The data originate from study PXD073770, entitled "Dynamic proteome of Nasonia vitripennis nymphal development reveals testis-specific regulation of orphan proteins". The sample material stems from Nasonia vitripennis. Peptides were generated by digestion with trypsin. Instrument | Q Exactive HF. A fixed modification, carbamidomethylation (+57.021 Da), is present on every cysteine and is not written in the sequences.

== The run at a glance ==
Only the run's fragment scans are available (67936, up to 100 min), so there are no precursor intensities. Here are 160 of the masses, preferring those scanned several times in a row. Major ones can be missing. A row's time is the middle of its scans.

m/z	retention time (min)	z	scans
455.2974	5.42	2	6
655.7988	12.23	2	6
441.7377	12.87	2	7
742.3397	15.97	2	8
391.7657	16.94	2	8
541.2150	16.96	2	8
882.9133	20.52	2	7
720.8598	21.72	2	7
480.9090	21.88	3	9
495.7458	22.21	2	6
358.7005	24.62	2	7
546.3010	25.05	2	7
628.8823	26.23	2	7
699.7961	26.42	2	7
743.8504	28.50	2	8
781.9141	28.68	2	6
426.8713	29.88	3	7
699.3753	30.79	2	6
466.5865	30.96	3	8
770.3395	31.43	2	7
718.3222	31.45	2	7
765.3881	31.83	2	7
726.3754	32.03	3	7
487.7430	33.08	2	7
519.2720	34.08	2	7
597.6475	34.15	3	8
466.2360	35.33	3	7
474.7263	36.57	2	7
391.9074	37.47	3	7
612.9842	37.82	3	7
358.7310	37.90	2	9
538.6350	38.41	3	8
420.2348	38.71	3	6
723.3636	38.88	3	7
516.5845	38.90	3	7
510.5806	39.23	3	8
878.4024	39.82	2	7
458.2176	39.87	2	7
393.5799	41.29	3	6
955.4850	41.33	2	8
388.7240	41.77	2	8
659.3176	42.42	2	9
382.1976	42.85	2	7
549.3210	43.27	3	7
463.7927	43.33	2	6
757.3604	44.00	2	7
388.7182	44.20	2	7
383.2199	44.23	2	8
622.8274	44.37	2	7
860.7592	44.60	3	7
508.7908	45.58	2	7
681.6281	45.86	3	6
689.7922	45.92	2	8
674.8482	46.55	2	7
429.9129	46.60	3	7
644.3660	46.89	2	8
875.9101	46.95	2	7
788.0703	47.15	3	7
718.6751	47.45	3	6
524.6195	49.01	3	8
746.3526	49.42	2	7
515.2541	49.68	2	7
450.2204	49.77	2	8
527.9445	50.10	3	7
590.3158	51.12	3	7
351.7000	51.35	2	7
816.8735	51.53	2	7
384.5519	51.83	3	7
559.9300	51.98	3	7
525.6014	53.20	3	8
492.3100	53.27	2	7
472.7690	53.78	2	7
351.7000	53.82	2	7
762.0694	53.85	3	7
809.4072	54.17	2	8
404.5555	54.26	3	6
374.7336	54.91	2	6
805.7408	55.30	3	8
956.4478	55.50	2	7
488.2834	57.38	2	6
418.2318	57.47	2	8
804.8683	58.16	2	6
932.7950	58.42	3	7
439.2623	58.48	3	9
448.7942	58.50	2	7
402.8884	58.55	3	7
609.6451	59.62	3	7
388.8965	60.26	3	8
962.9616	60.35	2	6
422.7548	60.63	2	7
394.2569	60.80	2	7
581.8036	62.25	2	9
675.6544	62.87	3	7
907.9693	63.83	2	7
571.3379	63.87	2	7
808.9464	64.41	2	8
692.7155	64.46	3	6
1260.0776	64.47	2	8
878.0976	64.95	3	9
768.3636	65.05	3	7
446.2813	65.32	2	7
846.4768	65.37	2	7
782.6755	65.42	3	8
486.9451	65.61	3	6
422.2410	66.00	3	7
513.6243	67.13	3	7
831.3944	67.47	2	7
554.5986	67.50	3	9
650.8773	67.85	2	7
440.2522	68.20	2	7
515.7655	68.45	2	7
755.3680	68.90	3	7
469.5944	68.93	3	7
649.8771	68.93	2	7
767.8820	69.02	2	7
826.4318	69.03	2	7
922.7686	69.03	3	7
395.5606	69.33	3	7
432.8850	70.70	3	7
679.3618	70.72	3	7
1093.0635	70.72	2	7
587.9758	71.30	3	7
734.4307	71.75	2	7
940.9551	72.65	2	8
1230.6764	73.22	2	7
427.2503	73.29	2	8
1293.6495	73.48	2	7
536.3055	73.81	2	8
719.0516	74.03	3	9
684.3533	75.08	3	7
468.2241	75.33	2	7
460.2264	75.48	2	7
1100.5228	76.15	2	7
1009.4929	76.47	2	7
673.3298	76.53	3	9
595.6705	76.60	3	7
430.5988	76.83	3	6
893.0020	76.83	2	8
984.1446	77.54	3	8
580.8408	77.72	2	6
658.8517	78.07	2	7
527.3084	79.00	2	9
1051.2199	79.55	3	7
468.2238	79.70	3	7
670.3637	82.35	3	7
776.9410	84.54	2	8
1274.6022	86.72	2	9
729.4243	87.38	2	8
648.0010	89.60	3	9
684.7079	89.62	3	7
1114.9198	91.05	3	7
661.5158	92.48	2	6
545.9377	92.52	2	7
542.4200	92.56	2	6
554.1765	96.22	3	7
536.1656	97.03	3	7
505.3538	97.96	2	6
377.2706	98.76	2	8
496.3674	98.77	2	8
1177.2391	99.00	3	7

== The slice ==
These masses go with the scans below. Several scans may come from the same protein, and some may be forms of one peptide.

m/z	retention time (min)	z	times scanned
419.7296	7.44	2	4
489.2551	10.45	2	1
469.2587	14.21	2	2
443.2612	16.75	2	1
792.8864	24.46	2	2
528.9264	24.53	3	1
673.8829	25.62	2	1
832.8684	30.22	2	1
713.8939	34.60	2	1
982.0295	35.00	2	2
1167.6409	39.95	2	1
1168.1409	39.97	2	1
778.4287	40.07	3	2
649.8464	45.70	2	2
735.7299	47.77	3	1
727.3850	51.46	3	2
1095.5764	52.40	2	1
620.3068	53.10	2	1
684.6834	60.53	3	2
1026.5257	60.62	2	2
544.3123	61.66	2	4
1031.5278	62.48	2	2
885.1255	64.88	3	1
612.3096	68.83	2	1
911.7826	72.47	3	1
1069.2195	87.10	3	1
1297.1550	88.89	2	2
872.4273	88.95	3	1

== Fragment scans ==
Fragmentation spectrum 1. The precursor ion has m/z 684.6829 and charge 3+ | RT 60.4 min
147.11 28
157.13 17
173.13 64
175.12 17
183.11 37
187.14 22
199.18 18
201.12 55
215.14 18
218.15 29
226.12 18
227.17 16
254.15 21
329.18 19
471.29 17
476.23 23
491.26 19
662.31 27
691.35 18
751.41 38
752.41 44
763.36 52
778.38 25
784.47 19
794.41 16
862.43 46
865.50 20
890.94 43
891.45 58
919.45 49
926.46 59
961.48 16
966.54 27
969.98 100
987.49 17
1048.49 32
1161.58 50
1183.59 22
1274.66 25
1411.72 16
Marked peaks: 147.11 -> y1 +K; 218.15 -> y2 +A; 476.23 -> y4 +EE; 662.31 -> y5 +W; 763.36 -> y6 +T; 862.43 -> y7 +V; 919.45 -> y8 +G; 1048.49 -> y9 +E; 1161.58 -> y10 +L; 1274.66 -> y11 +I; 1411.72 -> y12 +H; 890.94 -> y16^2+; 926.46 -> y17^2+ +A; 969.98 -> y18^2+ +S; 201.12 -> b2 +IS; 329.18 -> b4 +AG; 778.38 -> b8; 183.11 -> b2-H2O; 254.15 -> b3-H2O; 173.13 -> a2; 199.18 -> int(IL-CO); 226.12 -> int(PQ); 227.17 -> int(IL); 891.45 -> y16^2+ iso1
ID: ISAGPQSHILEGVTWEEAK
ID confidence: confident, 99%

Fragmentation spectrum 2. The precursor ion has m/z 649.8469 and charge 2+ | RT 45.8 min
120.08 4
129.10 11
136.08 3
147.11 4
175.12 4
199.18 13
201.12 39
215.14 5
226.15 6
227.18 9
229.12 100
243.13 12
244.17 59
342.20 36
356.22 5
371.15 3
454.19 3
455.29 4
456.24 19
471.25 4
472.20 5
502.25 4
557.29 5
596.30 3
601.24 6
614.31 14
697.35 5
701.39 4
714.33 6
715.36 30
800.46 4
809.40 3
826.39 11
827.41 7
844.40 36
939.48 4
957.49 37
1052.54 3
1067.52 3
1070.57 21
Marked peaks: 147.11 -> y1 +K; 244.17 -> y2 +P; 456.24 -> y4 +PD; 557.29 -> y5 +T; 614.31 -> y6 +G; 715.36 -> y7 +T; 844.40 -> y8 +E; 957.49 -> y9 +L; 1070.57 -> y10 +I; 229.12 -> b2 +VE; 342.20 -> b3 +I; 455.29 -> b4 +L; 129.10 -> y1-H2O; 226.15 -> y2-H2O; 596.30 -> y6-H2O; 697.35 -> y7-H2O; 826.39 -> y8-H2O; 939.48 -> y9-H2O; 201.12 -> a2; 199.18 -> int(IL-CO); 215.14 -> int(EI-CO); 227.18 -> int(IL); 243.13 -> int(EI); 356.22 -> int(EIL); 371.15 -> int(GTPD)
ID: VEILETGTPDPK
ID confidence: confident, 99%

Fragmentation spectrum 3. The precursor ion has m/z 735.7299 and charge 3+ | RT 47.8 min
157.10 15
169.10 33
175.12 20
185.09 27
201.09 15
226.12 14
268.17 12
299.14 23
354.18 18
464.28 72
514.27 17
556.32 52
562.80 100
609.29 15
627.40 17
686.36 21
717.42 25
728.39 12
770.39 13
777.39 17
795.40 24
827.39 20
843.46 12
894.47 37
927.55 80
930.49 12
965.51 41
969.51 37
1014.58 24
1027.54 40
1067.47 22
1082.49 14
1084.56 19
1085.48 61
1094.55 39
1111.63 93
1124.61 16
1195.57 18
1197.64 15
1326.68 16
Marked peaks: 717.42 -> y6; 927.55 -> y8 +PL; 464.28 -> y8^2+; 1014.58 -> y9 +S; 1111.63 -> y10 +P; 556.32 -> y10^2+; 969.51 -> y18^2+; 169.10 -> b2 +AP; 268.17 -> b3 +V; 795.40 -> b8; 894.47 -> b9 +V; 965.51 -> b10 +A; 1094.55 -> b11 +E; 777.39 -> b8-H2O; 157.10 -> int(PS-CO); 185.09 -> int(PS); 201.09 -> int(AE); 226.12 -> int(PQ); 354.18 -> int(PQQ)
ID: APVPQQSSVAEPSPLAEKLEK
ID confidence: probable, 90%

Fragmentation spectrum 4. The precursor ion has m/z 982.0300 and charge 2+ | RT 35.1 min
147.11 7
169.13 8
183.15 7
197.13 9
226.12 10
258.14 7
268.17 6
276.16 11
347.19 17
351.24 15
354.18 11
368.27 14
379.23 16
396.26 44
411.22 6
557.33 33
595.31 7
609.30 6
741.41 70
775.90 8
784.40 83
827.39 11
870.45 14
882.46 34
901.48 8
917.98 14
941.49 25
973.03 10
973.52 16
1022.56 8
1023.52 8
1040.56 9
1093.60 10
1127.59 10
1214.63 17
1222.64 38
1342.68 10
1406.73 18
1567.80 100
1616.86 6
Marked peaks: 147.11 -> y1 +K; 276.16 -> y2 +E; 347.19 -> y3 +A; 557.33 -> y5 +PL; 741.41 -> y7 +PS; 870.45 -> y8 +E; 941.49 -> y9 +A; 1040.56 -> y10 +V; 1127.59 -> y11 +S; 1214.63 -> y12 +S; 1342.68 -> y13 +Q; 1567.80 -> y15 +PQ; 784.40 -> y15^2+; 882.46 -> y17^2+ +PV; 917.98 -> y18^2+ +A; 396.26 -> b4; 1022.56 -> b10; 1093.60 -> b11 +A; 1222.64 -> b12 +E; 1406.73 -> b14 +PS; 1616.86 -> b16 +PL; 258.14 -> y2-H2O; 379.23 -> b4-NH3; 368.27 -> a4; 973.03 -> precursor-H2O^2+; 973.52 -> precursor-NH3^2+; 169.13 -> int(PV-CO); 197.13 -> int(PV); 226.12 -> int(PQ); 268.17 -> int(APV); 354.18 -> int(PQQ); 411.22 -> int(PLAE); 595.31 -> int(PSPLAE)
ID: KAPVPQQSSVAEPSPLAEK
ID confidence: confident, 99%

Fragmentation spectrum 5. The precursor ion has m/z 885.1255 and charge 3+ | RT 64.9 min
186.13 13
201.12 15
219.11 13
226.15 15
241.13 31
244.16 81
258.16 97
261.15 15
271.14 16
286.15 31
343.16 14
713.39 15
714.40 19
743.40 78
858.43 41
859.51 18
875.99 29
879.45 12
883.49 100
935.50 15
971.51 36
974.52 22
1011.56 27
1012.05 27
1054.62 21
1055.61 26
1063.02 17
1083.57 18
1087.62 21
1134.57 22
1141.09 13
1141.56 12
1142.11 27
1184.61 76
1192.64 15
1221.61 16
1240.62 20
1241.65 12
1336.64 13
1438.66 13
Marked peaks: 244.16 -> y2 +PK; 859.51 -> y8; 974.52 -> y9 +D; 1087.62 -> y10 +I; 1011.56 -> y19^2+; 1083.57 -> y21^2+ +GS; 1141.09 -> y22^2+ +D; 1184.61 -> y23^2+ +S; 286.15 -> b2 +WV; 1438.66 -> b14; 226.15 -> y2-H2O; 258.16 -> a2; 879.45 -> precursor-NH3^3+
ID: WVSDGSPTHSSTPVKIDGALQFVPK
ID confidence: probable, 90%
Another precursor seems to contribute: FATDDSYLDPTNLNGK, charge 2, m/z 885.91; its peaks: 219.11 -> b2; 743.40 -> y7; 858.43 -> y8; 971.51 -> y9; 1221.61 -> y11; 1336.64 -> y12

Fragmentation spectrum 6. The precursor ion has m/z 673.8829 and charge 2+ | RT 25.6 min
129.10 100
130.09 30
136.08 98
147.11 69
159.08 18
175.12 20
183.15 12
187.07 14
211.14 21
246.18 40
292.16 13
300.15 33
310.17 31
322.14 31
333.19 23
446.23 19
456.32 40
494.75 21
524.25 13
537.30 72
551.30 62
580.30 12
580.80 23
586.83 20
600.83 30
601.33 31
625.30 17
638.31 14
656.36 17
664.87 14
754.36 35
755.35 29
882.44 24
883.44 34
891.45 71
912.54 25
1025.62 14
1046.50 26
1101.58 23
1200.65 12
Marked peaks: 147.11 -> y1 +K; 246.18 -> y2 +V; 456.32 -> y4 +PL; 912.54 -> y7 +YRH; 1025.62 -> y8 +I; 159.08 -> b2 +TG; 322.14 -> b3 +Y; 891.45 -> b7; 446.23 -> b7^2+; 494.75 -> b8^2+ +P; 1101.58 -> b9 +L; 551.30 -> b9^2+; 1200.65 -> b10 +V; 600.83 -> b10^2+; 129.10 -> y1-H2O; 130.09 -> y1-NH3; 664.87 -> precursor-H2O^2+; 183.15 -> int(PL-CO); 211.14 -> int(PL); 136.08 -> immonium Y; 601.33 -> b10^2+ iso1
ID: TGYIYRHPLVK
ID confidence: confident, 98%

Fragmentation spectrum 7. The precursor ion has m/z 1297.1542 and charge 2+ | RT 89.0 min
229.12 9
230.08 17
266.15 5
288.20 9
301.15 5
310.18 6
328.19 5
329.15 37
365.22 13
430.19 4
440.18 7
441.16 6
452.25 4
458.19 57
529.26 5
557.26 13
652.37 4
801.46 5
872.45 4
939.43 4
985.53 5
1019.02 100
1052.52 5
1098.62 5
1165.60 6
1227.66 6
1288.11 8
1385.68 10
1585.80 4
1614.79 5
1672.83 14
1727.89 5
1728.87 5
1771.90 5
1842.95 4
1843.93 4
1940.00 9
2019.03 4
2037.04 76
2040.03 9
Marked peaks: 310.18 -> y2 +YK; 939.43 -> y7; 1052.52 -> y8 +L; 1165.60 -> y9 +L; 1385.68 -> y11 +GY; 1585.80 -> y13 +SL; 1672.83 -> y14 +S; 1771.90 -> y15 +V; 1940.00 -> y17 +PA; 2037.04 -> y18 +P; 1019.02 -> y18^2+; 230.08 -> b2 +ND; 329.15 -> b3 +V; 458.19 -> b4 +E; 557.26 -> b5 +V; 2019.03 -> y18-H2O; 440.18 -> b4-H2O; 441.16 -> b4-NH3; 301.15 -> a3; 430.19 -> a4; 529.26 -> a5; 229.12 -> int(VE); 266.15 -> int(PPA); 328.19 -> int(VEV); 365.22 -> int(VPPA); 452.25 -> int(PPAVS)
ID: NDVEVPPAVSSLGYLLEEEELYK
ID confidence: confident, 99%

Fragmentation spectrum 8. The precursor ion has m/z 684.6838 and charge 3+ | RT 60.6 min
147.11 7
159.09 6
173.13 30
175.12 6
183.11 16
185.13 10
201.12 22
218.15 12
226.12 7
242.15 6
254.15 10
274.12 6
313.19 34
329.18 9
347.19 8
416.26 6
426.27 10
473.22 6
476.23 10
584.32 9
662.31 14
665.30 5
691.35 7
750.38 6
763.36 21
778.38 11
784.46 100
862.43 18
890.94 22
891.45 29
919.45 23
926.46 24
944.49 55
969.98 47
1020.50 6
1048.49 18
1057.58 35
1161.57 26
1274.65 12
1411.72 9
The same precursor as scan 1 and at about the same time. Recurring here: scan 1's y8, y9, y10, y11, y12, y16^2+, y17^2+ and y18^2+.
Marked peaks: 147.11 -> y1 +K; 218.15 -> y2 +A; 347.19 -> y3 +E; 476.23 -> y4 +E; 662.31 -> y5 +W; 763.36 -> y6 +T; 862.43 -> y7 +V; 919.45 -> y8 +G; 1048.49 -> y9 +E; 1161.57 -> y10 +L; 1274.65 -> y11 +I; 1411.72 -> y12 +H; 890.94 -> y16^2+; 926.46 -> y17^2+ +A; 969.98 -> y18^2+ +S; 201.12 -> b2 +IS; 329.18 -> b4 +AG; 778.38 -> b8; 183.11 -> b2-H2O; 254.15 -> b3-H2O; 173.13 -> a2; 750.38 -> a8; 226.12 -> int(PQ); 159.09 -> immonium W; 891.45 -> y16^2+ iso1
ID: ISAGPQSHILEGVTWEEAK
ID confidence: confident, 99%
Another precursor seems to contribute: LAQLCPTAVLQR, charge 2, m/z 685.38; its peaks: 175.12 -> y1; 185.13 -> b2; 313.19 -> b3; 416.26 -> y3; 426.27 -> b4; 784.46 -> y7; 944.49 -> y8; 1057.58 -> y9

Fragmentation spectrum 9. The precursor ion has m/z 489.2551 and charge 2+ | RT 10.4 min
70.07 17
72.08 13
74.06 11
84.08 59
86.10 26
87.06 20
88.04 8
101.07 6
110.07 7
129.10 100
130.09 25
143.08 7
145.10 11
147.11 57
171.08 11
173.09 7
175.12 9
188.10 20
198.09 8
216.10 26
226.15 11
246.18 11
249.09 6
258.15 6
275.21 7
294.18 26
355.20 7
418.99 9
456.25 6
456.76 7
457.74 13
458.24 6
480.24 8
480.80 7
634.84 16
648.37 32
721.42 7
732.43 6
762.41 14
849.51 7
Marked peaks: 147.11 -> y1 +K; 294.18 -> y2 +F; 648.37 -> y5 +PKE; 762.41 -> y6 +N; 216.10 -> b2 +NT; 129.10 -> y1-H2O; 130.09 -> y1-NH3; 198.09 -> b2-H2O; 87.06 -> a1; 188.10 -> a2; 355.20 -> int(PKE); 70.07 -> immonium P; 74.06 -> immonium T; 84.08 -> immonium K-NH3
ID: NTNPKEFK
ID confidence: confident, 99%

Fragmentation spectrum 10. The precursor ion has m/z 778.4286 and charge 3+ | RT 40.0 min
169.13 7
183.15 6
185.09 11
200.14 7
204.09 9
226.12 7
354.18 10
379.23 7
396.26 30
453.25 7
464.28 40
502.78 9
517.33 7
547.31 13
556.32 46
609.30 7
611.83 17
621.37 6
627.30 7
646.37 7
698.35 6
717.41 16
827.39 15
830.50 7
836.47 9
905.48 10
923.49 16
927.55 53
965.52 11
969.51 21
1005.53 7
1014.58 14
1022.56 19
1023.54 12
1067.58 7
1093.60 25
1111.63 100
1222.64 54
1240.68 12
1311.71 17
Compared with scan 3, this peptide measures about 128.10 Da heavier. Recurring here: scan 3's y6, y8, y8^2+, y9, y10, y10^2+ and y18^2+. Shifted by that mass: that scan's b3 to 396.26 (b4 here), b8 to 923.49 (b9 here), b9 to 1022.56 (b10 here), b10 to 1093.60 (b11 here), b11 to 1222.64 (b12 here).
Marked peaks: 517.33 -> y4; 646.37 -> y5 +E; 717.41 -> y6 +A; 830.50 -> y7 +L; 927.55 -> y8 +P; 464.28 -> y8^2+; 1014.58 -> y9 +S; 1111.63 -> y10 +P; 556.32 -> y10^2+; 1240.68 -> y11 +E; 1311.71 -> y12 +A; 969.51 -> y18^2+; 1067.58 -> y20^2+ +PV; 200.14 -> b2 +KA; 396.26 -> b4 +PV; 621.37 -> b6 +PQ; 923.49 -> b9 +QSS; 1022.56 -> b10 +V; 1093.60 -> b11 +A; 547.31 -> b11^2+; 1222.64 -> b12 +E; 379.23 -> b4-NH3; 905.48 -> b9-H2O; 453.25 -> b9-H2O^2+; 1005.53 -> b10-NH3; 502.78 -> b10-H2O^2+; 185.09 -> int(PS); 226.12 -> int(PQ); 354.18 -> int(PQQ)
ID: KAPVPQQSSVAEPSPLAEKLEK
ID confidence: confident, 99%

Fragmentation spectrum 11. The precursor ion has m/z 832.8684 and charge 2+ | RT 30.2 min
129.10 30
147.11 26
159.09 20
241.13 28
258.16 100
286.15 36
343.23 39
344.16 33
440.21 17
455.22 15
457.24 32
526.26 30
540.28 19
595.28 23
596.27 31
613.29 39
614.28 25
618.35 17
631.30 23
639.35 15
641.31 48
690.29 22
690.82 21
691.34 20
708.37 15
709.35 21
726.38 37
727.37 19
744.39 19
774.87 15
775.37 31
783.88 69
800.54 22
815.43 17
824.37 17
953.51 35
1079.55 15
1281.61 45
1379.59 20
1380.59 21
Marked peaks: 147.11 -> y1 +K; 343.23 -> y3 +PV; 618.35 -> y6 +SST; 953.51 -> y9 +PTH; 1379.59 -> y13; 690.29 -> y13^2+; 286.15 -> b2 +WV; 129.10 -> y1-H2O; 1079.55 -> y11-H3PO4; 540.28 -> y11-H3PO4^2+; 1281.61 -> y13-H3PO4; 641.31 -> y13-H3PO4^2+; 258.16 -> a2; 783.88 -> precursor-H3PO4^2+; 159.09 -> immonium W; 1380.59 -> y13 iso1
ID: WVSDGS[Phospho]PTHSSTPVK
ID confidence: probable, 85%
Runners-up: none of these (unlikely, 15%)

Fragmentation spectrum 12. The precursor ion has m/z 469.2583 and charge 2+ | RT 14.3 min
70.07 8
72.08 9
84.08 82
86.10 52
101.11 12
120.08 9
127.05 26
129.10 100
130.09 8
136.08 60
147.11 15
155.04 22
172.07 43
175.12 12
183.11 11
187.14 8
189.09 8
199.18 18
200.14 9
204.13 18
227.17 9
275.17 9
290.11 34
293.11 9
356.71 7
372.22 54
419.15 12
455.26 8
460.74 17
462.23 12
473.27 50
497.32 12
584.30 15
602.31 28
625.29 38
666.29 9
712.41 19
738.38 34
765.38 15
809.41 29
Marked peaks: 175.12 -> y1 +R; 462.23 -> y4 +EAS; 625.29 -> y5 +Y; 738.38 -> y6 +I; 809.41 -> y7 +A; 200.14 -> b2 +KA; 183.11 -> b2-NH3; 101.11 -> a1; 460.74 -> precursor-NH3^2+; 84.08 -> immonium K-NH3; 86.10 -> immonium L/I; 136.08 -> immonium Y
ID: KAIYEASR
ID confidence: confident, 99%
Another precursor seems to contribute: GNYETPAGK, charge 2, m/z 468.72; its peaks: 147.11 -> y1; 172.07 -> b2; 204.13 -> y2; 275.17 -> y3; 372.22 -> y4; 473.27 -> y5; 602.31 -> y6; 765.38 -> y7

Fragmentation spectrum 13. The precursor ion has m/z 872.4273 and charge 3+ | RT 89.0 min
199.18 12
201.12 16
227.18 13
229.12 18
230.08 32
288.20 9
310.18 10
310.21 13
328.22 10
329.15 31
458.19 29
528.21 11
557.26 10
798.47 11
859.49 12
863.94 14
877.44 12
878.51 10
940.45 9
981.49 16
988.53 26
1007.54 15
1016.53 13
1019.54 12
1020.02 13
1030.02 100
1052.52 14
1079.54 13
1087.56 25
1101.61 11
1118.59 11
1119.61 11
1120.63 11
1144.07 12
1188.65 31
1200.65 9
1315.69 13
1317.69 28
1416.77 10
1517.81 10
Marked peaks: 310.18 -> y2 +YK; 981.49 -> y17^2+; 1030.02 -> y18^2+ +P; 1079.54 -> y19^2+ +V; 1144.07 -> y20^2+ +E; 230.08 -> b2 +ND; 329.15 -> b3 +V; 458.19 -> b4 +E; 557.26 -> b5 +V
ID: NDVEVPPAVSSLGYLLEEEELYK plus a sodium ion in place of a proton (+21.982 Da), site not determined
ID confidence: possible, 40%
Runners-up: none of these (possible, 60%)

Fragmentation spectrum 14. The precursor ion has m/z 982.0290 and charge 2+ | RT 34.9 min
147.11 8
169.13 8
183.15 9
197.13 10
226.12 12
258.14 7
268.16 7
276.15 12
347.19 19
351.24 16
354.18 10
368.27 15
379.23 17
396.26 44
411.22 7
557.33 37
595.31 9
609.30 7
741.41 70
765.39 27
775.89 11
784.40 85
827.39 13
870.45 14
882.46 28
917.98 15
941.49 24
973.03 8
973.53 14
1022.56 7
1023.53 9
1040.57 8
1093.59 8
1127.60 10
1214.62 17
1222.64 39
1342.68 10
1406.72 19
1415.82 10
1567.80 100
Same precursor as scan 4 and at about the same time. Recurring here: that scan's y9, y11, y12, y13, y15, y15^2+, y17^2+ and y18^2+.
Marked peaks: 147.11 -> y1 +K; 276.15 -> y2 +E; 347.19 -> y3 +A; 557.33 -> y5 +PL; 741.41 -> y7 +PS; 870.45 -> y8 +E; 941.49 -> y9 +A; 1127.60 -> y11 +SV; 1214.62 -> y12 +S; 1342.68 -> y13 +Q; 1567.80 -> y15 +PQ; 784.40 -> y15^2+; 882.46 -> y17^2+ +PV; 917.98 -> y18^2+ +A; 396.26 -> b4; 1022.56 -> b10; 1093.59 -> b11 +A; 1222.64 -> b12 +E; 1406.72 -> b14 +PS; 258.14 -> y2-H2O; 1023.53 -> y10-NH3; 775.89 -> y15-NH3^2+; 379.23 -> b4-NH3; 368.27 -> a4; 169.13 -> int(PV-CO); 197.13 -> int(PV); 226.12 -> int(PQ); 268.16 -> int(APV); 354.18 -> int(PQQ); 411.22 -> int(PLAE); 595.31 -> int(PSPLAE)
ID: KAPVPQQSSVAEPSPLAEK
ID confidence: confident, 99%

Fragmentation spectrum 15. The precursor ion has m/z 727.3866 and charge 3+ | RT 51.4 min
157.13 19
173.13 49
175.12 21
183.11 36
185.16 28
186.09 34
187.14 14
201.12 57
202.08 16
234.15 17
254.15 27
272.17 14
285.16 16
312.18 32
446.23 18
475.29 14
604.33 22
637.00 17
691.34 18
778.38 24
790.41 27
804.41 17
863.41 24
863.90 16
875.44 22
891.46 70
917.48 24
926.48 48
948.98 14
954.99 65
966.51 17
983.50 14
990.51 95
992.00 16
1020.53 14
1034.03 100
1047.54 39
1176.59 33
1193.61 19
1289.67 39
Compared with scan 8, the neutral mass is about 128.11 Da heavier. Shared peaks include that scan's b2 and b8. Moved by the same mass: scan 8's y3 to 475.29 (y4 here), y4 to 604.33 (y5 here), y5 to 790.41 (y6 here), y8 to 1047.54 (y9 here), y9 to 1176.59 (y10 here).
Marked peaks: 475.29 -> y4; 604.33 -> y5 +E; 790.41 -> y6 +W; 990.51 -> y8 +VT; 1047.54 -> y9 +G; 1176.59 -> y10 +E; 926.48 -> y16^2+; 954.99 -> y17^2+ +G; 637.00 -> y17^3+; 1034.03 -> y19^2+ +SA; 201.12 -> b2 +IS; 778.38 -> b8; 891.46 -> b9 +I; 1289.67 -> b13; 917.48 -> y16-H2O^2+; 183.11 -> b2-H2O; 254.15 -> b3-H2O; 173.13 -> a2
ID: ISAGPQSHILEGVTWEEAKK
ID confidence: confident, 99%

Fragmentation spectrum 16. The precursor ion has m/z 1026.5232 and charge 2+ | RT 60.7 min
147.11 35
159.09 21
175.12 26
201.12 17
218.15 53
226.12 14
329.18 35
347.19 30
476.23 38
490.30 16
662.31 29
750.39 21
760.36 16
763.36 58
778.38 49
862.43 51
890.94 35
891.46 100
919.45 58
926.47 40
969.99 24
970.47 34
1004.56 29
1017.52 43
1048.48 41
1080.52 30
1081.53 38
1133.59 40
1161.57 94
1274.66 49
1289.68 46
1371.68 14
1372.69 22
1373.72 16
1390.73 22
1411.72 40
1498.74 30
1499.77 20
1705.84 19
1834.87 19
The same neutral mass as scan 8, in a different charge state and at about the same time. Recurring here: scan 8's y7, y8, y9, y10, y11, y12, y16^2+ and y17^2+.
Marked peaks: 147.11 -> y1 +K; 218.15 -> y2 +A; 347.19 -> y3 +E; 476.23 -> y4 +E; 662.31 -> y5 +W; 763.36 -> y6 +T; 862.43 -> y7 +V; 919.45 -> y8 +G; 1048.48 -> y9 +E; 1161.57 -> y10 +L; 1274.66 -> y11 +I; 1411.72 -> y12 +H; 1498.74 -> y13 +S; 890.94 -> y16^2+ +GPQ; 926.47 -> y17^2+ +A; 201.12 -> b2 +IS; 329.18 -> b4 +AG; 778.38 -> b8; 891.46 -> b9 +I; 1004.56 -> b10 +L; 1133.59 -> b11 +E; 1289.68 -> b13 +GV; 1390.73 -> b14 +T; 1705.84 -> b16 +WE; 1834.87 -> b17 +E; 760.36 -> b8-H2O; 750.39 -> a8; 1017.52 -> precursor-H2O^2+; 226.12 -> int(PQ); 159.09 -> immonium W
ID: ISAGPQSHILEGVTWEEAK
ID confidence: confident, 99%

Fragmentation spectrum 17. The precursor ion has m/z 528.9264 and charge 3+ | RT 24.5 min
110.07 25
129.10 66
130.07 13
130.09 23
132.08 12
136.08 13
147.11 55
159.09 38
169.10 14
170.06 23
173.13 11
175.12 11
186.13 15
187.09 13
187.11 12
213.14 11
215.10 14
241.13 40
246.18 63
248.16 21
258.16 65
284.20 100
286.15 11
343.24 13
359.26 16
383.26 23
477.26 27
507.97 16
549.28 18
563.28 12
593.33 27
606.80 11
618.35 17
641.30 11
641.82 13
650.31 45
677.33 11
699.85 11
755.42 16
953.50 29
Relative to scan 11, this peptide measures about 79.96 Da lighter. Recurring here: scan 11's b2, y1, y3, y6 and y9. Shifted by that mass, divided by the ion's charge: that scan's y13^2+ to 650.31.
Marked peaks: 147.11 -> y1 +K; 246.18 -> y2 +V; 343.24 -> y3 +P; 618.35 -> y6 +SST; 953.50 -> y9 +PTH; 477.26 -> y9^2+; 549.28 -> y11^2+ +GS; 606.80 -> y12^2+ +D; 650.31 -> y13^2+ +S; 699.85 -> y14^2+ +V; 286.15 -> b2 +WV; 129.10 -> y1-H2O; 130.09 -> y1-NH3; 641.30 -> y13-H2O^2+; 258.16 -> a2; 169.10 -> int(VS-H2O); 187.11 -> int(VS); 110.07 -> immonium H; 159.09 -> immonium W
ID: WVSDGSPTHSSTPVK
ID confidence: confident, 99%

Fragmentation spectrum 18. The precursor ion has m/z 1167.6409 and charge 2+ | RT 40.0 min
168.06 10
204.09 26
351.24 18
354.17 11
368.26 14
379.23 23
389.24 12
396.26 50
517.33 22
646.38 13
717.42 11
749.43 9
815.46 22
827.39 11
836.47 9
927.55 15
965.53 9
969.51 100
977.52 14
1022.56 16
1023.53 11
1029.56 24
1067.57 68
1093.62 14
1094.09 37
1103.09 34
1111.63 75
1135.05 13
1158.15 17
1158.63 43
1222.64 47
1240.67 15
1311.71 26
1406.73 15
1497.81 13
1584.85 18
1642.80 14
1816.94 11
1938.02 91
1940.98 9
Marked peaks: 389.24 -> y3 +LEK; 517.33 -> y4 +K; 646.38 -> y5 +E; 717.42 -> y6 +A; 927.55 -> y8 +PL; 1111.63 -> y10 +PS; 1240.67 -> y11 +E; 1311.71 -> y12 +A; 1497.81 -> y14 +SV; 1584.85 -> y15 +S; 1938.02 -> y18 +PQQ; 969.51 -> y18^2+; 1067.57 -> y20^2+ +PV; 1103.09 -> y21^2+ +A; 396.26 -> b4; 749.43 -> b7 +PQQ; 1022.56 -> b10 +SSV; 1222.64 -> b12 +AE; 1406.73 -> b14 +PS; 1816.94 -> b18; 1029.56 -> b20^2+ +KL; 1094.09 -> b21^2+ +E; 379.23 -> b4-NH3; 368.26 -> a4; 1158.63 -> precursor-NH3^2+; 354.17 -> int(PQQ)
ID: KAPVPQQSSVAEPSPLAEKLEK selected as M+1
ID confidence: confident, 99%

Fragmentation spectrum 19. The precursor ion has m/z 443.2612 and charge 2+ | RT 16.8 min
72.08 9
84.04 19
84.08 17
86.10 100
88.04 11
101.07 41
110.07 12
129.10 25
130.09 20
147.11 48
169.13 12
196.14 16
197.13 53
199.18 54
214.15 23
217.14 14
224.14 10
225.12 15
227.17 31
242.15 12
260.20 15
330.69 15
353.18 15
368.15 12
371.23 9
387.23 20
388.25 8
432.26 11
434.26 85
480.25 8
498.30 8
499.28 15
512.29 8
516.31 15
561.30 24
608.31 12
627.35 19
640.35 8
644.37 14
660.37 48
Marked peaks: 147.11 -> y1 +K; 260.20 -> y2 +I; 388.25 -> y3 +Q; 516.31 -> y4 +Q; 644.37 -> y5 +Q; 242.15 -> b2 +QL; 129.10 -> y1-H2O; 130.09 -> y1-NH3; 371.23 -> y3-NH3; 498.30 -> y4-H2O; 499.28 -> y4-NH3; 627.35 -> y5-NH3; 224.14 -> b2-H2O; 225.12 -> b2-NH3; 353.18 -> b3-NH3; 480.25 -> b4-H2O; 608.31 -> b5-H2O; 101.07 -> a1; 214.15 -> a2; 434.26 -> precursor-H2O^2+; 84.04 -> immonium Q-NH3; 84.08 -> immonium K-NH3; 86.10 -> immonium L/I
ID: QLQQQIK
ID confidence: confident, 99%

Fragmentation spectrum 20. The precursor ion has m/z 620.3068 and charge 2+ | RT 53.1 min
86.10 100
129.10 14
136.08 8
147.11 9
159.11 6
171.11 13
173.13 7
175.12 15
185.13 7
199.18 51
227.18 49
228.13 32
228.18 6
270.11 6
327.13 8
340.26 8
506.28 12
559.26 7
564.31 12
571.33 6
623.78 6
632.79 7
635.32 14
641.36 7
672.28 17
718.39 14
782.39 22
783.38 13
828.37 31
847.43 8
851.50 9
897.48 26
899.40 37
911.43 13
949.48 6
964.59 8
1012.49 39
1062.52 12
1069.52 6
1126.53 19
Marked peaks: 175.12 -> y1 +R; 506.28 -> y4 +ALM[Oxidation]; 635.32 -> y5 +E; 782.39 -> y6 +F; 911.43 -> y7 +E; 1012.49 -> y8 +T; 1126.53 -> y10 +GG; 171.11 -> b2 +IG; 228.13 -> b3 +G; 718.39 -> y6-CH4SO; 847.43 -> y7-CH4SO; 1062.52 -> y10-CH4SO; 185.13 -> int(AL); 86.10 -> immonium L/I
ID: IGGTEFEALM[Oxidation]R
ID confidence: confident, 99%

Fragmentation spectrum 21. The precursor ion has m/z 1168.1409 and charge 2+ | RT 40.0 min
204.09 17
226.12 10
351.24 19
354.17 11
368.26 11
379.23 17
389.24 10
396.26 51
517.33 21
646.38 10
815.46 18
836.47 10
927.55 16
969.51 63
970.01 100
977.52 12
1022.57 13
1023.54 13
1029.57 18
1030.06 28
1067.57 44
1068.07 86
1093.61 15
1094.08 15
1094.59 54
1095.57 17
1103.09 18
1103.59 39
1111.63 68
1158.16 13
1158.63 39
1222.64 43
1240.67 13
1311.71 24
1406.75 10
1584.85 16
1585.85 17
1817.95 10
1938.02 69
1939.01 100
Marked peaks: 389.24 -> y3 +LEK; 517.33 -> y4 +K; 646.38 -> y5 +E; 927.55 -> y8 +PLA; 1111.63 -> y10 +PS; 1240.67 -> y11 +E; 1311.71 -> y12 +A; 1584.85 -> y15 +SSV; 1938.02 -> y18 +PQQ; 969.51 -> y18^2+; 1067.57 -> y20^2+ +PV; 1103.09 -> y21^2+ +A; 396.26 -> b4; 836.47 -> b8; 1022.57 -> b10 +SV; 1093.61 -> b11 +A; 1222.64 -> b12 +E; 1406.75 -> b14 +PS; 1029.57 -> b20^2+; 1094.08 -> b21^2+ +E; 1094.59 -> y21-NH3^2+; 379.23 -> b4-NH3; 368.26 -> a4; 1158.63 -> precursor-NH3^2+; 226.12 -> int(PQ); 970.01 -> y18^2+ iso1; 1030.06 -> b20^2+ iso1; 1068.07 -> y20^2+ iso1; 1103.59 -> y21^2+ iso1; 1585.85 -> y15 iso1; 1939.01 -> y18 iso1
ID: KAPVPQQSSVAEPSPLAEKLEK selected as M+2
ID confidence: confident, 99%

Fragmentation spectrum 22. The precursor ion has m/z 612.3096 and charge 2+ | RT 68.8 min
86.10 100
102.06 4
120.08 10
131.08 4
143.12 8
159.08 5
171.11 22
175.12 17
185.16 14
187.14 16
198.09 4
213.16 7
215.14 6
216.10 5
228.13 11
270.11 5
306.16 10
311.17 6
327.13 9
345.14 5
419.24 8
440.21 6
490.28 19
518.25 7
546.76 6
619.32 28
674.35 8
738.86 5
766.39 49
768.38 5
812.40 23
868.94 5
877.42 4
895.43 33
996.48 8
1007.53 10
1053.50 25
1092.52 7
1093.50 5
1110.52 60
Compared with scan 20, the neutral mass is about 15.99 Da lighter. Shared peaks include scan 20's b2, b3 and y1. Moved by the same mass: that scan's y4 to 490.28, y5 to 619.32, y6 to 766.39, y7 to 895.43, y8 to 996.48.
Marked peaks: 175.12 -> y1 +R; 306.16 -> y2 +M; 419.24 -> y3 +L; 490.28 -> y4 +A; 619.32 -> y5 +E; 766.39 -> y6 +F; 895.43 -> y7 +E; 996.48 -> y8 +T; 1053.50 -> y9 +G; 1110.52 -> y10 +G; 171.11 -> b2 +IG; 228.13 -> b3 +G; 877.42 -> y7-H2O; 518.25 -> y9-H2O^2+; 1092.52 -> y10-H2O; 1093.50 -> y10-NH3; 546.76 -> y10-H2O^2+; 311.17 -> b4-H2O; 440.21 -> b5-H2O; 143.12 -> a2; 131.08 -> int(GT-CO); 159.08 -> int(GT); 198.09 -> int(GGT-H2O); 216.10 -> int(GGT); 345.14 -> int(GGTE); 86.10 -> immonium L/I; 102.06 -> immonium E; 120.08 -> immonium F
ID: IGGTEFEALMR
ID confidence: confident, 99%

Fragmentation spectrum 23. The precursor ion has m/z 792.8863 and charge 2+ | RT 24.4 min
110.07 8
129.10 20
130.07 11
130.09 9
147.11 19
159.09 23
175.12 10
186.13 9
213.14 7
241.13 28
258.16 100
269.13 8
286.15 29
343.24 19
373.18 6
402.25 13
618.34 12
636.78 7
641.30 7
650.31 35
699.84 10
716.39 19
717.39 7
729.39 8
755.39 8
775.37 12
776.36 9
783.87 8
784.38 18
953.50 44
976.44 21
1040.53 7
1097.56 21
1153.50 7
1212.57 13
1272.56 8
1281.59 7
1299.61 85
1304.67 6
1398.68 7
The same neutral mass as scan 17, at another charge and at about the same time. Shared peaks include that scan's b2, y1, y3, y6, y9, y13^2+ and y14^2+.
Marked peaks: 147.11 -> y1 +K; 343.24 -> y3 +PV; 618.34 -> y6 +SST; 953.50 -> y9 +PTH; 1040.53 -> y10 +S; 1097.56 -> y11 +G; 1212.57 -> y12 +D; 1299.61 -> y13 +S; 650.31 -> y13^2+; 1398.68 -> y14 +V; 699.84 -> y14^2+; 286.15 -> b2 +WV; 373.18 -> b3 +S; 129.10 -> y1-H2O; 130.09 -> y1-NH3; 1281.59 -> y13-H2O; 641.30 -> y13-H2O^2+; 258.16 -> a2; 783.87 -> precursor-H2O^2+; 784.38 -> precursor-NH3^2+; 110.07 -> immonium H; 159.09 -> immonium W
ID: WVSDGSPTHSSTPVK
ID confidence: confident, 99%

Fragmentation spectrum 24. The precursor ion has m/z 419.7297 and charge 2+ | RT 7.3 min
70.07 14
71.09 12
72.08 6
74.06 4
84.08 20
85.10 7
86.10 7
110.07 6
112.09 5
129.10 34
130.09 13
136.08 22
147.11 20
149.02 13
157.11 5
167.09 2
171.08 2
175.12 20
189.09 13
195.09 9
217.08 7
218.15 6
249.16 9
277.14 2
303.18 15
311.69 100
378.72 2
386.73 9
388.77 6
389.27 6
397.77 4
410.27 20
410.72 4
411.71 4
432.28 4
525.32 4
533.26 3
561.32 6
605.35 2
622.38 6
Marked peaks: 175.12 -> y1 +R; 525.32 -> y4 +PRP; 622.38 -> y5 +P; 311.69 -> y5^2+; 217.08 -> b2 +SE; 157.11 -> y1-H2O; 605.35 -> y5-NH3; 303.18 -> y5-NH3^2+; 189.09 -> a2; 410.72 -> precursor-H2O^2+; 70.07 -> immonium P; 112.09 -> immonium R-NH3
ID: SEPPRPR
ID confidence: likely, 70%
Runners-up: ESPPPRR (unlikely, 5%); none of these (unlikely, 25%)

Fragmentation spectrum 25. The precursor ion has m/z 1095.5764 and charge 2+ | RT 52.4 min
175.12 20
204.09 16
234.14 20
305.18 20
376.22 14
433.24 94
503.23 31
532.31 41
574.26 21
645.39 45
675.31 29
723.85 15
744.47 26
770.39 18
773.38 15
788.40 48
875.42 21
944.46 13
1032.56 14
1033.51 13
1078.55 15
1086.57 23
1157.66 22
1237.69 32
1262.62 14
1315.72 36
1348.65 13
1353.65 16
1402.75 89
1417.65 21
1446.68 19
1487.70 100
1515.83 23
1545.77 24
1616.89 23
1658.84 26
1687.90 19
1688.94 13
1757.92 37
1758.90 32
Marked peaks: 234.14 -> y2 +SK; 305.18 -> y3 +A; 376.22 -> y4 +A; 433.24 -> y5 +G; 532.31 -> y6 +V; 645.39 -> y7 +L; 744.47 -> y8 +V; 1157.66 -> y12; 1315.72 -> y14 +GT; 1402.75 -> y15 +S; 1515.83 -> y16 +I; 1616.89 -> y17 +T; 1687.90 -> y18 +A; 503.23 -> b4; 574.26 -> b5 +A; 675.31 -> b6 +T; 788.40 -> b7 +I; 875.42 -> b8 +S; 1033.51 -> b10 +GT; 1446.68 -> b14; 723.85 -> b14^2+; 1545.77 -> b15 +V; 773.38 -> b15^2+; 1658.84 -> b16 +L; 1757.92 -> b17 +V; 770.39 -> b7-H2O; 1086.57 -> precursor-H2O^2+
ID: KMQDATISGTGEQVVLVGAASK
ID confidence: confident, 99%

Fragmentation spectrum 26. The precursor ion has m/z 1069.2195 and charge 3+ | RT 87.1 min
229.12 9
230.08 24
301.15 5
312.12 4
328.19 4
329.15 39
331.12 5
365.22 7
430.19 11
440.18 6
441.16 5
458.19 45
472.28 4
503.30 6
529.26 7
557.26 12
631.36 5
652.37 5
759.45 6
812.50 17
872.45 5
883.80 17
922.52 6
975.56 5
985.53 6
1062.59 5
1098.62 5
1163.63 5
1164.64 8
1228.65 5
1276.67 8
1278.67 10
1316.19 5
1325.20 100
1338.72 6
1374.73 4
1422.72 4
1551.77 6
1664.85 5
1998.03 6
Relative to scan 7, this peptide measures about 612.34 Da heavier. Shared peaks include that scan's b2, b3, b4 and b5. Moved by the same mass, divided by the ion's charge: that scan's y2 to 922.52 (y7 here), y7 to 1551.77 (y12 here), y8 to 1664.85 (y13 here), y11 to 1998.03 (y16 here), y18^2+ to 1325.20 (y23^2+ here).
Marked peaks: 503.30 -> y4; 631.36 -> y5 +Q; 759.45 -> y6 +K; 922.52 -> y7 +Y; 1164.64 -> y9 +EL; 1422.72 -> y11 +EE; 1551.77 -> y12 +E; 1664.85 -> y13 +L; 1998.03 -> y16 +GYL; 1276.67 -> y22^2+; 1325.20 -> y23^2+ +P; 1374.73 -> y24^2+ +V; 230.08 -> b2 +ND; 329.15 -> b3 +V; 458.19 -> b4 +E; 557.26 -> b5 +V; 1316.19 -> y23-H2O^2+; 312.12 -> b3-NH3; 440.18 -> b4-H2O; 441.16 -> b4-NH3; 301.15 -> a3; 430.19 -> a4; 529.26 -> a5; 229.12 -> int(VE); 328.19 -> int(VEV); 365.22 -> int(VPPA)
ID: NDVEVPPAVSSLGYLLEEEELYKQGLWK
ID confidence: confident, 99%

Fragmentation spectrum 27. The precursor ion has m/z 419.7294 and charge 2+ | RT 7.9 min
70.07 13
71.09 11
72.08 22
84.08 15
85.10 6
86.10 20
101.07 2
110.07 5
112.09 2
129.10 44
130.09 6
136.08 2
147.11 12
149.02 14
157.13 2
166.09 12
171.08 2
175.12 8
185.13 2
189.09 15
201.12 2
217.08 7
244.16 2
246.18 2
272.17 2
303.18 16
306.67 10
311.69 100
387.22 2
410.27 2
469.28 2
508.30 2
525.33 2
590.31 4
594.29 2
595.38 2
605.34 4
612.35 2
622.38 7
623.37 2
Marked peaks: 175.12 -> y1 +R; 272.17 -> y2 +P; 525.33 -> y4 +PR; 622.38 -> y5 +P; 311.69 -> y5^2+; 217.08 -> b2 +SE; 508.30 -> y4-NH3; 605.34 -> y5-NH3; 303.18 -> y5-NH3^2+; 189.09 -> a2; 70.07 -> immonium P; 112.09 -> immonium R-NH3
ID: SEPPRPR
ID confidence: probable, 85%
Runners-up: none of these (unlikely, 15%)

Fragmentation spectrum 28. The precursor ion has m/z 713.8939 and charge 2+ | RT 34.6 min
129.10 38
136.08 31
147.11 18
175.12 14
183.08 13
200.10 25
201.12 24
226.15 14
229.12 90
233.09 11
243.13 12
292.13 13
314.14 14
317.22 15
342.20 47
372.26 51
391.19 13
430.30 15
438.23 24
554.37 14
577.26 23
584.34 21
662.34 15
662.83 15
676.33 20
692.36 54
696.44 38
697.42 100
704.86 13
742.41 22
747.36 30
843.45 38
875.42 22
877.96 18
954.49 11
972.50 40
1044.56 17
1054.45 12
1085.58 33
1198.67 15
Relative to scan 2, this peptide measures about 128.09 Da heavier. Recurring here: that scan's b2, b3 and y1. Moved by the same mass: that scan's y2 to 372.26 (y3 here), y8 to 972.50 (y9 here), y9 to 1085.58 (y10 here), y10 to 1198.67 (y11 here).
Marked peaks: 147.11 -> y1 +K; 372.26 -> y3 +PK; 972.50 -> y9; 1085.58 -> y10 +L; 1198.67 -> y11 +I; 229.12 -> b2 +VE; 342.20 -> b3 +I; 129.10 -> y1-H2O; 954.49 -> y9-H2O; 201.12 -> a2; 438.23 -> int(PDPK)
ID: VEILETGTPDPKK
ID confidence: confident, 99%

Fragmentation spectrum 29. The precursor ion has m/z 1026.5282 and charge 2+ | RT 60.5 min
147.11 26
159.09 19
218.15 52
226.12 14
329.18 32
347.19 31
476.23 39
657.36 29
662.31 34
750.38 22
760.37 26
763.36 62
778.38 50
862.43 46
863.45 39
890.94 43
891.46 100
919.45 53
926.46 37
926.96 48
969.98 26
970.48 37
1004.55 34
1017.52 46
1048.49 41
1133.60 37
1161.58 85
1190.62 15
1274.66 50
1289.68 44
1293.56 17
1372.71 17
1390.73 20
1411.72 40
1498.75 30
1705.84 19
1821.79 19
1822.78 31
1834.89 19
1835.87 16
The same precursor as scan 16 and at about the same time. Shared peaks include that scan's y8, y9, y10, y11, y12, y13, y16^2+ and y17^2+.
Marked peaks: 147.11 -> y1 +K; 218.15 -> y2 +A; 347.19 -> y3 +E; 476.23 -> y4 +E; 662.31 -> y5 +W; 763.36 -> y6 +T; 862.43 -> y7 +V; 919.45 -> y8 +G; 1048.49 -> y9 +E; 1161.58 -> y10 +L; 1274.66 -> y11 +I; 1411.72 -> y12 +H; 1498.75 -> y13 +S; 890.94 -> y16^2+ +GPQ; 926.46 -> y17^2+ +A; 969.98 -> y18^2+ +S; 329.18 -> b4; 778.38 -> b8; 891.46 -> b9 +I; 1004.55 -> b10 +L; 1133.60 -> b11 +E; 1190.62 -> b12 +G; 1289.68 -> b13 +V; 1390.73 -> b14 +T; 1705.84 -> b16 +WE; 1834.89 -> b17 +E; 760.37 -> b8-H2O; 1372.71 -> b14-H2O; 750.38 -> a8; 1017.52 -> precursor-H2O^2+; 226.12 -> int(PQ); 159.09 -> immonium W; 926.96 -> y17^2+ iso1; 970.48 -> y18^2+ iso1
ID: ISAGPQSHILEGVTWEEAK
ID confidence: confident, 99%

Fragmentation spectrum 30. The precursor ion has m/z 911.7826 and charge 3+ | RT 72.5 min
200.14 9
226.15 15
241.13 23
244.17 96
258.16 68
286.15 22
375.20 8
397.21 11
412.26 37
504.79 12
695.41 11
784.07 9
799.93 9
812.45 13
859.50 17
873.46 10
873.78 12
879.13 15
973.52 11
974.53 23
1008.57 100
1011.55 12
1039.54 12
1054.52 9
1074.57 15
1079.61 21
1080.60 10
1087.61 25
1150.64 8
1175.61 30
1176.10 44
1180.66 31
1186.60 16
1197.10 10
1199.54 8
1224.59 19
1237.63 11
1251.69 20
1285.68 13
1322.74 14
Against scan 5, this peptide measures about 79.97 Da heavier. The peaks in common include that scan's b2, y2, y8, y9, y10 and y19^2+. Shifted by that mass, divided by the ion's charge: scan 5's y23^2+ to 1224.59.
Marked peaks: 244.17 -> y2 +PK; 859.50 -> y8; 974.53 -> y9 +D; 1087.61 -> y10 +I; 1011.55 -> y19^2+; 1224.59 -> y23^2+; 286.15 -> b2 +WV; 226.15 -> y2-H2O; 1074.57 -> y21-H3PO4^2+; 1175.61 -> y23-H3PO4^2+; 258.16 -> a2; 879.13 -> precursor-H3PO4^3+; 375.20 -> int(QFV)
ID: WVSDGS[Phospho]PTHSSTPVKIDGALQFVPK
ID confidence: likely, 75%
Runners-up: none of these (unlikely, 25%)

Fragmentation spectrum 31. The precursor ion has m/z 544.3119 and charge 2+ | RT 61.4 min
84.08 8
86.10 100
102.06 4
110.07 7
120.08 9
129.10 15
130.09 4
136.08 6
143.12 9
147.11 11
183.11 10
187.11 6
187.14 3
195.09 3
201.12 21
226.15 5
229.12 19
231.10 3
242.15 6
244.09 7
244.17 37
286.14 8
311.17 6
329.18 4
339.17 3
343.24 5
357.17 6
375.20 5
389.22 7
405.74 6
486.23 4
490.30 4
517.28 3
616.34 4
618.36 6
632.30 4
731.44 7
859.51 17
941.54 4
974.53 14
Compared with scan 5, this peptide measures about 1565.75 Da lighter. Recurring here: scan 5's y2, y8 and y9.
Marked peaks: 147.11 -> y1 +K; 244.17 -> y2 +P; 343.24 -> y3 +V; 490.30 -> y4 +F; 618.36 -> y5 +Q; 859.51 -> y8 +GAL; 974.53 -> y9 +D; 229.12 -> b2 +ID; 286.14 -> b3 +G; 357.17 -> b4 +A; 129.10 -> y1-H2O; 130.09 -> y1-NH3; 226.15 -> y2-H2O; 339.17 -> b4-H2O; 201.12 -> a2; 329.18 -> a4; 242.15 -> int(LQ); 244.09 -> int(DGA); 375.20 -> int(QFV); 389.22 -> int(LQF); 84.08 -> immonium K-NH3; 86.10 -> immonium L/I; 120.08 -> immonium F
ID: IDGALQFVPK
ID confidence: confident, 99%

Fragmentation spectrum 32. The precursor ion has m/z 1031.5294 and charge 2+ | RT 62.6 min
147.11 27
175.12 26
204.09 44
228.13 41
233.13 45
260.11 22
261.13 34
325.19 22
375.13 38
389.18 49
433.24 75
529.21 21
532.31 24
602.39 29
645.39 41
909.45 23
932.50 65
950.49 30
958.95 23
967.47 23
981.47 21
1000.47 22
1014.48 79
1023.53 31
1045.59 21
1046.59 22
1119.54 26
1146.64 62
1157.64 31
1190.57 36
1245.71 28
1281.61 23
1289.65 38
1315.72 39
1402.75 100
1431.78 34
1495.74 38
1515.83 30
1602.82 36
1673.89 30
Relative to scan 25, this peptide measures about 128.09 Da lighter. The peaks in common include that scan's y5, y6, y7, y12, y14, y15 and y16. Moved by the same mass: scan 25's b4 to 375.13 (b3 here).
Marked peaks: 147.11 -> y1 +K; 433.24 -> y5; 532.31 -> y6 +V; 645.39 -> y7 +L; 1157.64 -> y12; 1315.72 -> y14 +GT; 1402.75 -> y15 +S; 1515.83 -> y16 +I; 260.11 -> b2 +MQ; 375.13 -> b3 +D; 529.21 -> b5-H2O; 228.13 -> int(VGA)
ID: MQDATISGTGEQVVLVGAASK
ID confidence: confident, 99%
Another precursor seems to contribute: M[Oxidation]IQAGNGEVTITNDGATILK, charge 2, m/z 1031.53; its peaks: 261.13 -> b2; 389.18 -> b3; 602.39 -> y6; 932.50 -> y9; 1045.59 -> y10; 1146.64 -> y11; 1245.71 -> y12; 1602.82 -> y16

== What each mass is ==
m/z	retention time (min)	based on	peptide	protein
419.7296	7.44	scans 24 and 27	SEPPRPR	Class II aldolase/adducin N-terminal domain-containing protein (A0A7M7QTU0)
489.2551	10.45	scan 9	NTNPKEFK	Class II aldolase/adducin N-terminal domain-containing protein (A0A7M7QTU0)
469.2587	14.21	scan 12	KAIYEASR	Class II aldolase/adducin N-terminal domain-containing protein (A0A7M7QTU0)
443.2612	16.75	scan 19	QLQQQIK	Class II aldolase/adducin N-terminal domain-containing protein (A0A7M7QTU0)
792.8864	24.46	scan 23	WVSDGSPTHSSTPVK	Class II aldolase/adducin N-terminal domain-containing protein (A0A7M7QTU0)
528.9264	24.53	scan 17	WVSDGSPTHSSTPVK	Class II aldolase/adducin N-terminal domain-containing protein (A0A7M7QTU0)
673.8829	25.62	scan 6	TGYIYRHPLVK	Class II aldolase/adducin N-terminal domain-containing protein (A0A7M7QTU0)
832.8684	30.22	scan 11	WVSDGS[Phospho]PTHSSTPVK	Class II aldolase/adducin N-terminal domain-containing protein (A0A7M7QTU0)
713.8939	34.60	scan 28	VEILETGTPDPKK	Class II aldolase/adducin N-terminal domain-containing protein (A0A7M7QTU0)
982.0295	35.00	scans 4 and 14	KAPVPQQSSVAEPSPLAEK	Class II aldolase/adducin N-terminal domain-containing protein (A0A7M7QTU0)
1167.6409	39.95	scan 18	KAPVPQQSSVAEPSPLAEKLEK selected as M+1	Class II aldolase/adducin N-terminal domain-containing protein (A0A7M7QTU0)
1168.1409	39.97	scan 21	KAPVPQQSSVAEPSPLAEKLEK selected as M+2	Class II aldolase/adducin N-terminal domain-containing protein (A0A7M7QTU0)
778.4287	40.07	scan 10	KAPVPQQSSVAEPSPLAEKLEK	Class II aldolase/adducin N-terminal domain-containing protein (A0A7M7QTU0)
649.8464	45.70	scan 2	VEILETGTPDPK	Class II aldolase/adducin N-terminal domain-containing protein (A0A7M7QTU0)
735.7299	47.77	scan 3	APVPQQSSVAEPSPLAEKLEK	Class II aldolase/adducin N-terminal domain-containing protein (A0A7M7QTU0)
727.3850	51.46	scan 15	ISAGPQSHILEGVTWEEAKK	Class II aldolase/adducin N-terminal domain-containing protein (A0A7M7QTU0)
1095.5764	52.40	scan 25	KMQDATISGTGEQVVLVGAASK	Class II aldolase/adducin N-terminal domain-containing protein (A0A7M7QTU0)
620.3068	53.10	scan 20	IGGTEFEALM[Oxidation]R	Class II aldolase/adducin N-terminal domain-containing protein (A0A7M7QTU0)
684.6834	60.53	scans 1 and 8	ISAGPQSHILEGVTWEEAK	Class II aldolase/adducin N-terminal domain-containing protein (A0A7M7QTU0)
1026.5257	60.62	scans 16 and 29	ISAGPQSHILEGVTWEEAK	Class II aldolase/adducin N-terminal domain-containing protein (A0A7M7QTU0)
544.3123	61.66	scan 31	IDGALQFVPK	Class II aldolase/adducin N-terminal domain-containing protein (A0A7M7QTU0)
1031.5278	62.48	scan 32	MQDATISGTGEQVVLVGAASK	Class II aldolase/adducin N-terminal domain-containing protein (A0A7M7QTU0)
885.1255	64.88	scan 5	WVSDGSPTHSSTPVKIDGALQFVPK	Class II aldolase/adducin N-terminal domain-containing protein (A0A7M7QTU0)
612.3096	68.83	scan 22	IGGTEFEALMR	Class II aldolase/adducin N-terminal domain-containing protein (A0A7M7QTU0)
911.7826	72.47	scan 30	WVSDGS[Phospho]PTHSSTPVKIDGALQFVPK (uncertain)	Class II aldolase/adducin N-terminal domain-containing protein (A0A7M7QTU0), if the peptide is right
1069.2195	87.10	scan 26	NDVEVPPAVSSLGYLLEEEELYKQGLWK	Class II aldolase/adducin N-terminal domain-containing protein (A0A7M7QTU0)
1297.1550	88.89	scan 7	NDVEVPPAVSSLGYLLEEEELYK	Class II aldolase/adducin N-terminal domain-containing protein (A0A7M7QTU0)
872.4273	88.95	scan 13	NDVEVPPAVSSLGYLLEEEELYK with a sodium ion in place of a proton (+21.982 Da) (unlocalised) (only a guess)	Class II aldolase/adducin N-terminal domain-containing protein (A0A7M7QTU0), if the peptide is right

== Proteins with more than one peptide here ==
- Scans 1, 2, 3, 4, 5, 6, 7, 8, 9, 10, 11, 12, 14, 15, 16, 17, 18, 19, 20, 21, 22, 23, 25, 26, 27, 28, 29, 31 and 32: 20 peptides of Class II aldolase/adducin N-terminal domain-containing protein (A0A7M7QTU0). These scans cover residues 369-398, 402-412, 421-466, 487-499, 503-542 and 550-590 of its 828 residues. Scans 13, 24 and 30 may belong here too.